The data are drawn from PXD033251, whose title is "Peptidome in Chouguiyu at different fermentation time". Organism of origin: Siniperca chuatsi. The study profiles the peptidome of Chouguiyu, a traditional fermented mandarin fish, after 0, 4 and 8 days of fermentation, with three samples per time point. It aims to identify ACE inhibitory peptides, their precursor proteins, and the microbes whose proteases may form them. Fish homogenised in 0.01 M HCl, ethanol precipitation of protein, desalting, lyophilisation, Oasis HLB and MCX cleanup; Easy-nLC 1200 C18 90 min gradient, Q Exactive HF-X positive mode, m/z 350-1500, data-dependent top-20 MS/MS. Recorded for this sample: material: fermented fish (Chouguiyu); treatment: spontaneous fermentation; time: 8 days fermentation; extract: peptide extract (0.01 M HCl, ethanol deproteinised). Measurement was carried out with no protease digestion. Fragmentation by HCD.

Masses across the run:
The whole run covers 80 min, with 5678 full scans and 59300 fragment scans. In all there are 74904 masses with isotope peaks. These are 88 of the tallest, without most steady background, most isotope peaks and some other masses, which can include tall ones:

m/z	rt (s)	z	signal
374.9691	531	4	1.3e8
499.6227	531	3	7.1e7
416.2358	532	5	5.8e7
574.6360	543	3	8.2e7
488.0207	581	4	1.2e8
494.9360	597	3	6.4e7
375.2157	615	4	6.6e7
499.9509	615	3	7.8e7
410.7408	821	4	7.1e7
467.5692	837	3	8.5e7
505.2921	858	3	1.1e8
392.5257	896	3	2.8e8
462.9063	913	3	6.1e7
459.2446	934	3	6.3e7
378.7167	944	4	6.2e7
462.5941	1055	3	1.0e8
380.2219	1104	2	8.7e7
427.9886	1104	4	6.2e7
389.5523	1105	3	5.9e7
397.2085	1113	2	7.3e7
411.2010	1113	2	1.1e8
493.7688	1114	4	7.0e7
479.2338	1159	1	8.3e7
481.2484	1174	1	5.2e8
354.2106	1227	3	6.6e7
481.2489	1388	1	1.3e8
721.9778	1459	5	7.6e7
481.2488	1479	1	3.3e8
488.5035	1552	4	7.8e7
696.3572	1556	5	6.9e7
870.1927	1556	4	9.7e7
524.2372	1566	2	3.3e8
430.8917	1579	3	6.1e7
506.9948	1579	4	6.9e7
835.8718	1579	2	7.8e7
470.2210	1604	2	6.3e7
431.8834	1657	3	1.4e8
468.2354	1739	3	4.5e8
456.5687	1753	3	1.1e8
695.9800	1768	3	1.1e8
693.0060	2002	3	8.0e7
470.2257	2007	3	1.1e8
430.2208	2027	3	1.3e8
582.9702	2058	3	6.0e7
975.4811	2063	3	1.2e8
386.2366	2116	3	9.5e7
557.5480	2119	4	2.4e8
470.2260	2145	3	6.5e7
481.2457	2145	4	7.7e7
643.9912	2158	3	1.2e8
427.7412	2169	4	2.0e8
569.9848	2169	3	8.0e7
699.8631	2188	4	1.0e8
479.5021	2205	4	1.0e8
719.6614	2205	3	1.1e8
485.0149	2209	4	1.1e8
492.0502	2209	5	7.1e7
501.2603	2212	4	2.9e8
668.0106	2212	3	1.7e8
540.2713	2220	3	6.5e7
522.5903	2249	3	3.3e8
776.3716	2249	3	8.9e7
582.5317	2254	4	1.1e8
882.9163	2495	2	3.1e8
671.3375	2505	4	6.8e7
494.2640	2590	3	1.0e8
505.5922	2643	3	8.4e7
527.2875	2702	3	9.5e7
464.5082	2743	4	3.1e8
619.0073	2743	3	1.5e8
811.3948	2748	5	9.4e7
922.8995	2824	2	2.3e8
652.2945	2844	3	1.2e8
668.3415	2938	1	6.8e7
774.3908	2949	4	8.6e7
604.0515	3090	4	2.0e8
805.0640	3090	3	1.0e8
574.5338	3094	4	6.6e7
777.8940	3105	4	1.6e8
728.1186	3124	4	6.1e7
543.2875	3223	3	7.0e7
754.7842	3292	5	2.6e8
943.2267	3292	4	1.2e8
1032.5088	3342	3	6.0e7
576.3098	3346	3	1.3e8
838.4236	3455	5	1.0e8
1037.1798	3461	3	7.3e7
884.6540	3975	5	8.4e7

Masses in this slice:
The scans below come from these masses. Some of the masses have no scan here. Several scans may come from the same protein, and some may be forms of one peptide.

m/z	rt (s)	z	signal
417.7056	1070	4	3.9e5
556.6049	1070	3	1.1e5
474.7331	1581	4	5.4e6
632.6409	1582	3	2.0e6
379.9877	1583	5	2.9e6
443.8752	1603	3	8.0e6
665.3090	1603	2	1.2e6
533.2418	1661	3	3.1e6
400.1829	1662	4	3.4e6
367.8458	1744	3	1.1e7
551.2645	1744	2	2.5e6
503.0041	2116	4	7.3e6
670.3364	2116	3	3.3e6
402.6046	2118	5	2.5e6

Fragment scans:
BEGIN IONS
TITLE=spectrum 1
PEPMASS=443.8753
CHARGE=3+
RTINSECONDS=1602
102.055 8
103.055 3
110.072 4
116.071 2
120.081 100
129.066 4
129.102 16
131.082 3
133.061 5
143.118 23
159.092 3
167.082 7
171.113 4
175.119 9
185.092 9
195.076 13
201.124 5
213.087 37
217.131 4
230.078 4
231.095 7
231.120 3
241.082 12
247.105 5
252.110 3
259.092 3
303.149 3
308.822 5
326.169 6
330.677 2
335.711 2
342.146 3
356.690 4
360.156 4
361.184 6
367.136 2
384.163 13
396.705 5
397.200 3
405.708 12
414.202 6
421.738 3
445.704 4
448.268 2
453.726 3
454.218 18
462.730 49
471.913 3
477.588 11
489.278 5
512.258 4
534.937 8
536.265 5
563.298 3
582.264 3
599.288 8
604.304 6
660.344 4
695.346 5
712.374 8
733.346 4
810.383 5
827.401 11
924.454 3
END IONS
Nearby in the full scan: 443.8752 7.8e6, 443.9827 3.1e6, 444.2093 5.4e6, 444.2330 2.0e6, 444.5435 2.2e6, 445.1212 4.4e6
Peak assignments: 133.061 is y1 +N, 247.105 is y2 +N, 384.163 is y3 +H, 512.258 is y4 +K, 599.288 is y5 +S, 712.374 is y6 +L, 356.690 is y6^2, 827.401 is y7 +D, 414.202 is y7^2, 924.454 is y8 +P, 462.730 is y8^2, 308.822 is y8^3, 536.265 is y9^2 +F, 259.092 is b2 +EE, 230.078 is y2-17, 367.136 is y3-17, 582.264 is y5-17, 695.346 is y6-17, 453.726 is y8-18^2, 454.218 is y8-17^2, 241.082 is b2-18, 102.055 is a1, 231.095 is a2, 185.092 is int(PD-28), 201.124 is int(LS), 213.087 is int(PD), 252.110 is int(HN), 326.169 is int(PDL), 360.156 is int(FPD), 110.072 is H immonium, 120.081 is F immonium
Leading candidate: EEFPDLSKHNN, probability 99%
Source protein: creatine kinase (C7ASM1, Siniperca chuatsi)
Apparently also in the isolation window: AVGDWRKNIEDKADR/4 at m/z 443.98, with 171.113 is b2, 175.119 is y1, 361.184 is y3, 489.278 is y4, 604.304 is y5, 733.346 is y6

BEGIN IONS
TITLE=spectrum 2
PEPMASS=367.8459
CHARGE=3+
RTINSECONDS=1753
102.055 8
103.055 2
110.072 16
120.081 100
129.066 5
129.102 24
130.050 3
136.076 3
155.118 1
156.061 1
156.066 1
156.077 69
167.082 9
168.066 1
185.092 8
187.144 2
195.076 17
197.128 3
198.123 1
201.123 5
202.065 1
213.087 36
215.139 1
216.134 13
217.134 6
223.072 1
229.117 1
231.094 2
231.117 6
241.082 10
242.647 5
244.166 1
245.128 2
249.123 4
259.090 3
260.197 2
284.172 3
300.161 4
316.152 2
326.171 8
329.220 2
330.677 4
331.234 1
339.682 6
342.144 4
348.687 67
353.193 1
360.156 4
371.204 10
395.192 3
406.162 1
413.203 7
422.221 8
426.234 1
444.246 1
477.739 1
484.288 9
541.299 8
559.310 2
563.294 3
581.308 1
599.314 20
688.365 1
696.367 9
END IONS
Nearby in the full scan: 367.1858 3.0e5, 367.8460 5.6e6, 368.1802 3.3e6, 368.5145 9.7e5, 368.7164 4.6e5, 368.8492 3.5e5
Relative to scan 1, this peptide measures about 228.09 Da lighter. Shared peaks include scan 1's b2. Shifted by that mass, divided by the ion's charge: scan 1's y3 to 156.077 (y1 here), y4 to 284.172 (y2 here), y5 to 371.204 (y3 here), y6 to 484.288 (y4 here), y6^2 to 242.647 (y4^2 here).
Peak assignments: 156.077 is y1 +H, 284.172 is y2 +K, 371.204 is y3 +S, 484.288 is y4 +L, 242.647 is y4^2, 599.314 is y5 +D, 300.161 is y5^2, 696.367 is y6 +P, 348.687 is y6^2, 422.221 is y7^2 +F, 259.090 is b2 +EE, 406.162 is b3 +F, 353.193 is y3-18, 581.308 is y5-18, 339.682 is y6-18^2, 477.739 is y8-18^2, 241.082 is b2-18, 102.055 is a1, 231.094 is a2, 185.092 is int(PD-28), 198.123 is int(SK-18), 201.123 is int(LS), 213.087 is int(PD), 216.134 is int(SK), 217.134 is int(FP-28), 229.117 is int(DL), 245.128 is int(FP), 316.152 is int(DLS), 326.171 is int(PDL), 329.220 is int(LSK), 360.156 is int(FPD), 413.203 is int(PDLS), 444.246 is int(DLSK), 541.299 is int(PDLSK), 110.072 is H immonium, 120.081 is F immonium
Leading candidate: EEFPDLSKH, probability 99%
Source protein: creatine kinase (C7ASM1, Siniperca chuatsi)

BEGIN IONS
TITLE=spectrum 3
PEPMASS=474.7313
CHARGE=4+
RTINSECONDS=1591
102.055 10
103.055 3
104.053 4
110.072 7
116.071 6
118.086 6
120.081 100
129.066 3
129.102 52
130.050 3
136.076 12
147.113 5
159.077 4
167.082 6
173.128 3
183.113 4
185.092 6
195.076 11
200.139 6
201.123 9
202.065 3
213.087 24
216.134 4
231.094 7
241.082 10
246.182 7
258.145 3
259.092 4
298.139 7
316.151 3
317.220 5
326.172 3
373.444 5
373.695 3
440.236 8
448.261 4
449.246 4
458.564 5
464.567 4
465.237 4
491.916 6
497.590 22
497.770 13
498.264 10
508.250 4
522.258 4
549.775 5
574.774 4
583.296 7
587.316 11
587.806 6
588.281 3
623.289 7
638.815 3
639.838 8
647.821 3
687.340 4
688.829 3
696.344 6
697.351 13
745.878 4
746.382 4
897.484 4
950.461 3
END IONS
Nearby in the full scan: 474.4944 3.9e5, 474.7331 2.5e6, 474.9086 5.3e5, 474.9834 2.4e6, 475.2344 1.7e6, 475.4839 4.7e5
Relative to scan 1, this peptide measures about 566.29 Da heavier. The peaks in common include that scan's b2. Moved by the same mass, divided by the ion's charge: scan 1's y3 to 950.461 (y8 here), y6^2 to 639.838 (y11^2 here), y7^2 to 697.351 (y12^2 here), y8^2 to 745.878 (y13^2 here), y8^3 to 497.590 (y13^3 here).
Peak assignments: 118.086 is y1 +V, 246.182 is y2 +K, 317.220 is y3 +A, 448.261 is y4 +M, 950.461 is y8, 583.296 is y10^2 +SK, 639.838 is y11^2 +L, 697.351 is y12^2 +D, 465.237 is y12^3, 745.878 is y13^2 +P, 497.590 is y13^3, 373.444 is y13^4, 259.092 is b2 +EE, 574.774 is y10-17^2, 688.829 is y12-17^2, 241.082 is b2-18, 102.055 is a1, 231.094 is a2, 173.128 is int(LS-28), 183.113 is int(LS-18), 185.092 is int(PD-28), 200.139 is int(AK), 201.123 is int(LS), 213.087 is int(PD), 216.134 is int(SK), 298.139 is int(DLS-18), 316.151 is int(DLS), 326.172 is int(PDL), 104.053 is M immonium, 110.072 is H immonium, 120.081 is F immonium, 373.695 is y13^4 13C, 746.382 is y13^2 13C
Leading candidate: EEFPDLSKHNNHMAKV, probability 99%
Source protein: creatine kinase (C7ASM1, Siniperca chuatsi)

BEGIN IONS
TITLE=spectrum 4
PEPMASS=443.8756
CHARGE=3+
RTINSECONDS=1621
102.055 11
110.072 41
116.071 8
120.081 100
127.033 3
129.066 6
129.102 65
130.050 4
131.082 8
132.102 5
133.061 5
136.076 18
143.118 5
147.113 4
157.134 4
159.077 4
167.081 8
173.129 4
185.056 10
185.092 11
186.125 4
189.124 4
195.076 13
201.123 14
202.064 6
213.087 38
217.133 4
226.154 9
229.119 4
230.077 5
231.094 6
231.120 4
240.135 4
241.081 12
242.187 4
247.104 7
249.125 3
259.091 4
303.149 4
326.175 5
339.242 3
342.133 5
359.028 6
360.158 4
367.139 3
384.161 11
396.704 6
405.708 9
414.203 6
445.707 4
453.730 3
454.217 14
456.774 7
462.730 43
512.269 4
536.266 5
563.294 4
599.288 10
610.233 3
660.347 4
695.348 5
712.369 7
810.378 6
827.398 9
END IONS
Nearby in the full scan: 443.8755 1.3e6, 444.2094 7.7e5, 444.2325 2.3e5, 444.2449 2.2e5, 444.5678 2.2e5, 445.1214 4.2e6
The same precursor as scan 1 and at about the same time. Recurring here: scan 1's y2, y3, y5, y6, y7, y7^2, y8^2 and y9^2.
Peak assignments: 133.061 is y1 +N, 247.104 is y2 +N, 384.161 is y3 +H, 599.288 is y5 +SK, 712.369 is y6 +L, 827.398 is y7 +D, 414.203 is y7^2, 462.730 is y8^2 +P, 536.266 is y9^2 +F, 259.091 is b2 +EE, 230.077 is y2-17, 367.139 is y3-17, 695.348 is y6-17, 810.378 is y7-17, 453.730 is y8-18^2, 454.217 is y8-17^2, 241.081 is b2-18, 102.055 is a1, 231.094 is a2, 173.129 is int(LS-28), 185.092 is int(PD-28), 201.123 is int(LS), 213.087 is int(PD), 229.119 is int(DL), 110.072 is H immonium, 120.081 is F immonium
Leading candidate: EEFPDLSKHNN, probability 99%
Source protein: creatine kinase (C7ASM1, Siniperca chuatsi)

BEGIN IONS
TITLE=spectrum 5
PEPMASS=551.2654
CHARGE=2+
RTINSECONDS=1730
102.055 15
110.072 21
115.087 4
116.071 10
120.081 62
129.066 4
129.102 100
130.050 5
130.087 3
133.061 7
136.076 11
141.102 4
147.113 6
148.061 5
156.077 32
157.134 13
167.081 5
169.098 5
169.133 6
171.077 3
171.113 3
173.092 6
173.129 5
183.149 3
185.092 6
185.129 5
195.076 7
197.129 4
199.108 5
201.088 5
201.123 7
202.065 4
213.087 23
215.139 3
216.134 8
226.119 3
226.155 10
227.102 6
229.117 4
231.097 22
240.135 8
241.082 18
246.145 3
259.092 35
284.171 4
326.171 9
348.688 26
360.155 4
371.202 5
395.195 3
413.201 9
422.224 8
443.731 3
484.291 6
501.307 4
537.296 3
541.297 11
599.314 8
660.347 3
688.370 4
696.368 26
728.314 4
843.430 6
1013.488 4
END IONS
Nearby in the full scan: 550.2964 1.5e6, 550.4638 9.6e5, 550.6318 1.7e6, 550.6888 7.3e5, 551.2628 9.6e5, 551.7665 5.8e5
The same neutral mass as scan 2, at another charge and at about the same time. The peaks in common include that scan's y1, y2, y3, y4, y5, y6, y6^2 and y7^2.
Peak assignments: 156.077 is y1 +H, 284.171 is y2 +K, 371.202 is y3 +S, 484.291 is y4 +L, 599.314 is y5 +D, 696.368 is y6 +P, 348.688 is y6^2, 843.430 is y7 +F, 422.224 is y7^2, 259.092 is b2 +EE, 241.082 is b2-18, 102.055 is a1, 231.097 is a2, 173.129 is int(LS-28), 185.092 is int(PD-28), 201.123 is int(LS), 213.087 is int(PD), 216.134 is int(SK), 229.117 is int(DL), 326.171 is int(PDL), 360.155 is int(FPD), 413.201 is int(PDLS), 541.297 is int(PDLSK), 110.072 is H immonium, 120.081 is F immonium
Leading candidate: EEFPDLSKH, probability 99%
Source protein: creatine kinase (C7ASM1, Siniperca chuatsi)

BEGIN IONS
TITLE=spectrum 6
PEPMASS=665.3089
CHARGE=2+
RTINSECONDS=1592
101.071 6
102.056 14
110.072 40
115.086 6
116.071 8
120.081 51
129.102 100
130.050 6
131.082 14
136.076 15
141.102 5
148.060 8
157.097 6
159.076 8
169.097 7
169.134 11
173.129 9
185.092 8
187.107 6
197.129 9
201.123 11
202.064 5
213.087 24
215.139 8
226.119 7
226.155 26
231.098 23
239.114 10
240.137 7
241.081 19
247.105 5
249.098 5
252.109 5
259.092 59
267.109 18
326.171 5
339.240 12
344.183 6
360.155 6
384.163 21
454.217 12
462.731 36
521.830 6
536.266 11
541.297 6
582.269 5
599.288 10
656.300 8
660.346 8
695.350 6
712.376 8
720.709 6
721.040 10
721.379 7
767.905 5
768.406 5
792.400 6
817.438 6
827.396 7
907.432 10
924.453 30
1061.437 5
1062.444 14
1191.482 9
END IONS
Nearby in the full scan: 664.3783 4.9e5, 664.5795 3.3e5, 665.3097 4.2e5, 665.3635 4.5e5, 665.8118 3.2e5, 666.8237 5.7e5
The same neutral mass as scan 1, in a different charge state and at about the same time. Shared peaks include scan 1's y2, y3, y5, y6, y7, y8, y8^2 and y9^2.
Peak assignments: 247.105 is y2 +NN, 384.163 is y3 +H, 599.288 is y5 +SK, 712.376 is y6 +L, 827.396 is y7 +D, 924.453 is y8 +P, 462.731 is y8^2, 536.266 is y9^2 +F, 259.092 is b2 +EE, 582.269 is y5-17, 695.350 is y6-17, 907.432 is y8-17, 454.217 is y8-17^2, 241.081 is b2-18, 102.056 is a1, 231.098 is a2, 656.300 is precursor-18^2, 173.129 is int(LS-28), 185.092 is int(PD-28), 201.123 is int(LS), 213.087 is int(PD), 252.109 is int(HN), 326.171 is int(PDL), 360.155 is int(FPD), 541.297 is int(PDLSK), 110.072 is H immonium, 120.081 is F immonium
Leading candidate: EEFPDLSKHNN, probability 99%
Source protein: creatine kinase (C7ASM1, Siniperca chuatsi)

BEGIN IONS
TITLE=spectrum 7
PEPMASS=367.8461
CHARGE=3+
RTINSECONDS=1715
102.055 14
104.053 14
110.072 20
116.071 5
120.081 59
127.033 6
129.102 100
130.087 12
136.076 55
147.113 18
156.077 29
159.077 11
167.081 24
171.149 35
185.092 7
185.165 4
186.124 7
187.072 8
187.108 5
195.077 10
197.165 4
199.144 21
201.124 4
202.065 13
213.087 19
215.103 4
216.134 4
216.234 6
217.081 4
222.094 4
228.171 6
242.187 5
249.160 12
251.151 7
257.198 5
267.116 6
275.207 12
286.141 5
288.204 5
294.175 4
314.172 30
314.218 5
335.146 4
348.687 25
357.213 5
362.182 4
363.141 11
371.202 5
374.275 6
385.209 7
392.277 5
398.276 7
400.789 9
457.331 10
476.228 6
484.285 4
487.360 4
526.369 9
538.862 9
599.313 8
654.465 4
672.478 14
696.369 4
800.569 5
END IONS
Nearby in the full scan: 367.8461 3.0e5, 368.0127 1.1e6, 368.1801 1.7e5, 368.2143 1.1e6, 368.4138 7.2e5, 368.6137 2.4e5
The same neutral mass as scan 5, in a different charge state and at about the same time. Shared peaks include scan 5's y1, y3, y4, y5, y6 and y6^2.
Peak assignments: 156.077 is y1 +H, 371.202 is y3 +SK, 484.285 is y4 +L, 599.313 is y5 +D, 696.369 is y6 +P, 348.687 is y6^2, 102.055 is a1, 110.072 is H immonium, 120.081 is F immonium
Leading candidate: EEFPDLSKH, probability 99%
Source protein: creatine kinase (C7ASM1, Siniperca chuatsi)
Apparently also in the isolation window: VVDADEMYLKGKLVKK/5 at m/z 368.01, with 147.113 is y1, 199.144 is b2, 275.207 is y2, 314.172 is b3, 374.275 is y3, 385.209 is b4, 487.360 is y4, 672.478 is y6, 800.569 is y7

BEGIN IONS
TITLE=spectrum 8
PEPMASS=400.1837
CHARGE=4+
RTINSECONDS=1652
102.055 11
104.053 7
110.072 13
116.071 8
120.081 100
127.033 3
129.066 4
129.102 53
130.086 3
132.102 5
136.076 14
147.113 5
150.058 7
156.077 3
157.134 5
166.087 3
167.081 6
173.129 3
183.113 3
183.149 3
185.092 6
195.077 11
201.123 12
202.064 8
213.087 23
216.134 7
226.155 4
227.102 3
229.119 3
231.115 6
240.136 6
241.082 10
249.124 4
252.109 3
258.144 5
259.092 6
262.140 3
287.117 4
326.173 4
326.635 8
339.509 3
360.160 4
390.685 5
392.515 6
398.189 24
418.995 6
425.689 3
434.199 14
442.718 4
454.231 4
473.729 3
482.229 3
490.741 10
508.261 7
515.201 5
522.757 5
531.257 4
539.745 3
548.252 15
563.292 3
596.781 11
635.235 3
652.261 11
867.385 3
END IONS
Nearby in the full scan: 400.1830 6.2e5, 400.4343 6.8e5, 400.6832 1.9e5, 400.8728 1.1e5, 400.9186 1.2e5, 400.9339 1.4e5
Compared with scan 4, this peptide measures about 268.10 Da heavier. Shared peaks include scan 4's b2. Moved by the same mass, divided by the ion's charge: that scan's y2 to 515.201 (y4 here), y3 to 652.261 (y5 here), y5 to 867.385 (y7 here), y7^2 to 548.252 (y9^2 here), y8^2 to 596.781 (y10^2 here).
Peak assignments: 150.058 is y1 +M, 287.117 is y2 +H, 515.201 is y4 +NN, 652.261 is y5 +H, 326.635 is y5^2, 390.685 is y6^2 +K, 867.385 is y7 +S, 434.199 is y7^2, 490.741 is y8^2 +L, 548.252 is y9^2 +D, 596.781 is y10^2 +P, 398.189 is y10^3, 259.092 is b2 +EE, 473.729 is b8^2, 635.235 is y5-17, 425.689 is y7-17^2, 482.229 is y8-17^2, 539.745 is y9-17^2, 241.082 is b2-18, 102.055 is a1, 173.129 is int(LS-28), 183.113 is int(LS-18), 185.092 is int(PD-28), 201.123 is int(LS), 213.087 is int(PD), 216.134 is int(SK), 229.119 is int(DL), 252.109 is int(HN), 326.173 is int(PDL), 104.053 is M immonium, 110.072 is H immonium, 120.081 is F immonium
Leading candidate: EEFPDLSKHNNHM, probability 99%
Source protein: creatine kinase (C7ASM1, Siniperca chuatsi)

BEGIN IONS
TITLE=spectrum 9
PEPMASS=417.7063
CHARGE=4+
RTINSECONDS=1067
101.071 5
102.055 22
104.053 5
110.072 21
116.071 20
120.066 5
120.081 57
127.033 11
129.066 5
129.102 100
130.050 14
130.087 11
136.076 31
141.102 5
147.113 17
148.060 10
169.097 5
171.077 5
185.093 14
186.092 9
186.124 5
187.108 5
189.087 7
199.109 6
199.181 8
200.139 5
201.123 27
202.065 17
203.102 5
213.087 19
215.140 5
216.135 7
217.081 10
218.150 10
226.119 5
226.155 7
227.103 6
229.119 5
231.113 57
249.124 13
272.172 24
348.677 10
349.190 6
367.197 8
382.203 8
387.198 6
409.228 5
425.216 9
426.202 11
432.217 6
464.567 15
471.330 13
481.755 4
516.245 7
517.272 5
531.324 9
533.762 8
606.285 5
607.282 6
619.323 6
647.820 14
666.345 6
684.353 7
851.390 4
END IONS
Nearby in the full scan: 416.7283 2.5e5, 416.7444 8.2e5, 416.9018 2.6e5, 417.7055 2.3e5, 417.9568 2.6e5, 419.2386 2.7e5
Peak assignments: 147.113 is y1 +K, 218.150 is y2 +A, 349.190 is y3 +M, 851.390 is y7, 426.202 is y7^2, 533.762 is y9^2 +SK, 647.820 is y11^2 +DL, 432.217 is y11^3, 464.567 is y12^3 +P, 348.677 is y12^4, 129.102 is y1-18, 130.087 is y1-17, 200.139 is y2-18, 201.123 is y2-17, 102.055 is a1, 249.124 is a2, 104.053 is M immonium, 110.072 is H immonium, 120.081 is F immonium
Leading candidate: EFPDLSKHNNHMAK, probability 99%
Source protein: creatine kinase (C7ASM1, Siniperca chuatsi)

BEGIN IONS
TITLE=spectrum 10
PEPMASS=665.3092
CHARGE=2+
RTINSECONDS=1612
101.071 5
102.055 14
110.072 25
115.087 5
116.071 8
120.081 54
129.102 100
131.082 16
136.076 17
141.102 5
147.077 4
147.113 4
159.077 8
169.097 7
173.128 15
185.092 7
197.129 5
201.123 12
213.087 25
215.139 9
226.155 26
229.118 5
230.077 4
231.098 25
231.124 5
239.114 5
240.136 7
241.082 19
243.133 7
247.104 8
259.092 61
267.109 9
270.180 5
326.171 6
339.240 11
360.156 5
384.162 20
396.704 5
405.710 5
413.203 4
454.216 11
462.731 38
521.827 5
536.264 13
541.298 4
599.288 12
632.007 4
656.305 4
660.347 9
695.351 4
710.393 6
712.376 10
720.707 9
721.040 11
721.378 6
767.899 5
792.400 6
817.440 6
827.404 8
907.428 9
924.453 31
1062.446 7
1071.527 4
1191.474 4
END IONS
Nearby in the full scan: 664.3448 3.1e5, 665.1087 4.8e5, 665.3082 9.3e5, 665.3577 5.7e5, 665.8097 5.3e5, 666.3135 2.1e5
The same neutral mass as scan 1, at another charge and at about the same time. Recurring here: scan 1's y2, y3, y5, y6, y7, y8, y8^2 and y9^2.
Peak assignments: 247.104 is y2 +NN, 384.162 is y3 +H, 599.288 is y5 +SK, 712.376 is y6 +L, 827.404 is y7 +D, 924.453 is y8 +P, 462.731 is y8^2, 1071.527 is y9 +F, 536.264 is y9^2, 259.092 is b2 +EE, 230.077 is y2-17, 695.351 is y6-17, 907.428 is y8-17, 454.216 is y8-17^2, 241.082 is b2-18, 102.055 is a1, 231.098 is a2, 656.305 is precursor-18^2, 173.128 is int(LS-28), 185.092 is int(PD-28), 201.123 is int(LS), 213.087 is int(PD), 229.118 is int(DL), 326.171 is int(PDL), 360.156 is int(FPD), 413.203 is int(PDLS), 541.298 is int(PDLSK), 110.072 is H immonium, 120.081 is F immonium
Leading candidate: EEFPDLSKHNN, probability 99%
Source protein: creatine kinase (C7ASM1, Siniperca chuatsi)

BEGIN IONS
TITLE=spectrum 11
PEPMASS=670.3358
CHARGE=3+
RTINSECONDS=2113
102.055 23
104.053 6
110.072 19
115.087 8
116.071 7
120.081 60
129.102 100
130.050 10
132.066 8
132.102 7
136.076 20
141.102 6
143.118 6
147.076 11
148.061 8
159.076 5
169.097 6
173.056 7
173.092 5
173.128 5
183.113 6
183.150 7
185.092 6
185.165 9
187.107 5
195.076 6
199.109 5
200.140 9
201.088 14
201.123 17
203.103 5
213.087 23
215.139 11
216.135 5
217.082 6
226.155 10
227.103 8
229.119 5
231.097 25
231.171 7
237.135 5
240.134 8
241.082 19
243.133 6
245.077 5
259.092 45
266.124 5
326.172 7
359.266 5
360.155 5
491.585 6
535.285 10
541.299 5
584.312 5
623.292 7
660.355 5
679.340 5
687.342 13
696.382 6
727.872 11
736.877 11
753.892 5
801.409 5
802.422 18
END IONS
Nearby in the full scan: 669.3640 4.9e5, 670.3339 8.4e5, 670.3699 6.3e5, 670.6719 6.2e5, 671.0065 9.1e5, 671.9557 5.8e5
Compared with scan 3, this peptide measures about 113.09 Da heavier. Recurring here: that scan's b2. Moved by the same mass, divided by the ion's charge: scan 3's y1 to 231.171 (y2 here), y2 to 359.266 (y3 here), y11^2 to 696.382 (y12^2 here), y12^2 to 753.892 (y13^2 here), y13^2 to 802.422 (y14^2 here).
Peak assignments: 132.102 is y1 +L, 231.171 is y2 +V, 359.266 is y3 +K, 696.382 is y12^2, 753.892 is y13^2 +D, 802.422 is y14^2 +P, 535.285 is y14^3, 259.092 is b2 +EE, 241.082 is b2-18, 102.055 is a1, 231.097 is a2, 326.172 is int(PDL), 360.155 is int(FPD), 541.299 is int(PDLSK), 104.053 is M immonium, 110.072 is H immonium, 120.081 is F immonium
Leading candidate: EEFPDLSKHNNHMAKVL, probability 90%
Source protein: creatine kinase (C7ASM1, Siniperca chuatsi)

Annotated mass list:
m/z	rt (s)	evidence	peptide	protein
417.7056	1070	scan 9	EFPDLSKHNNHMAK	creatine kinase (C7ASM1)
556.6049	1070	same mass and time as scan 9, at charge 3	EFPDLSKHNNHMAK	creatine kinase (C7ASM1)
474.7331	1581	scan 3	EEFPDLSKHNNHMAKV	creatine kinase (C7ASM1)
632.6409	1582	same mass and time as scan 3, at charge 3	EEFPDLSKHNNHMAKV	creatine kinase (C7ASM1)
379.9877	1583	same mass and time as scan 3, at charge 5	EEFPDLSKHNNHMAKV	creatine kinase (C7ASM1)
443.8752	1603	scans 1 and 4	EEFPDLSKHNN	creatine kinase (C7ASM1)
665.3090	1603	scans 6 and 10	EEFPDLSKHNN	creatine kinase (C7ASM1)
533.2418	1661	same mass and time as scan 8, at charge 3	EEFPDLSKHNNHM	creatine kinase (C7ASM1)
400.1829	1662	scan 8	EEFPDLSKHNNHM	creatine kinase (C7ASM1)
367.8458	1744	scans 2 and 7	EEFPDLSKH	creatine kinase (C7ASM1)
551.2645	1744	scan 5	EEFPDLSKH	creatine kinase (C7ASM1)
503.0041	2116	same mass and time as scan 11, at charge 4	EEFPDLSKHNNHMAKVL	creatine kinase (C7ASM1)
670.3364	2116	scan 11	EEFPDLSKHNNHMAKVL	creatine kinase (C7ASM1)
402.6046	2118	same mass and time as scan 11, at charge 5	EEFPDLSKHNNHMAKVL	creatine kinase (C7ASM1)

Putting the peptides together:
- Scans 1, 2, 3, 4, 5, 6, 7, 8, 9, 10 and 11: 6 peptides of creatine kinase (C7ASM1, Siniperca chuatsi). These scans cover residues 18-34 of its 381 residues.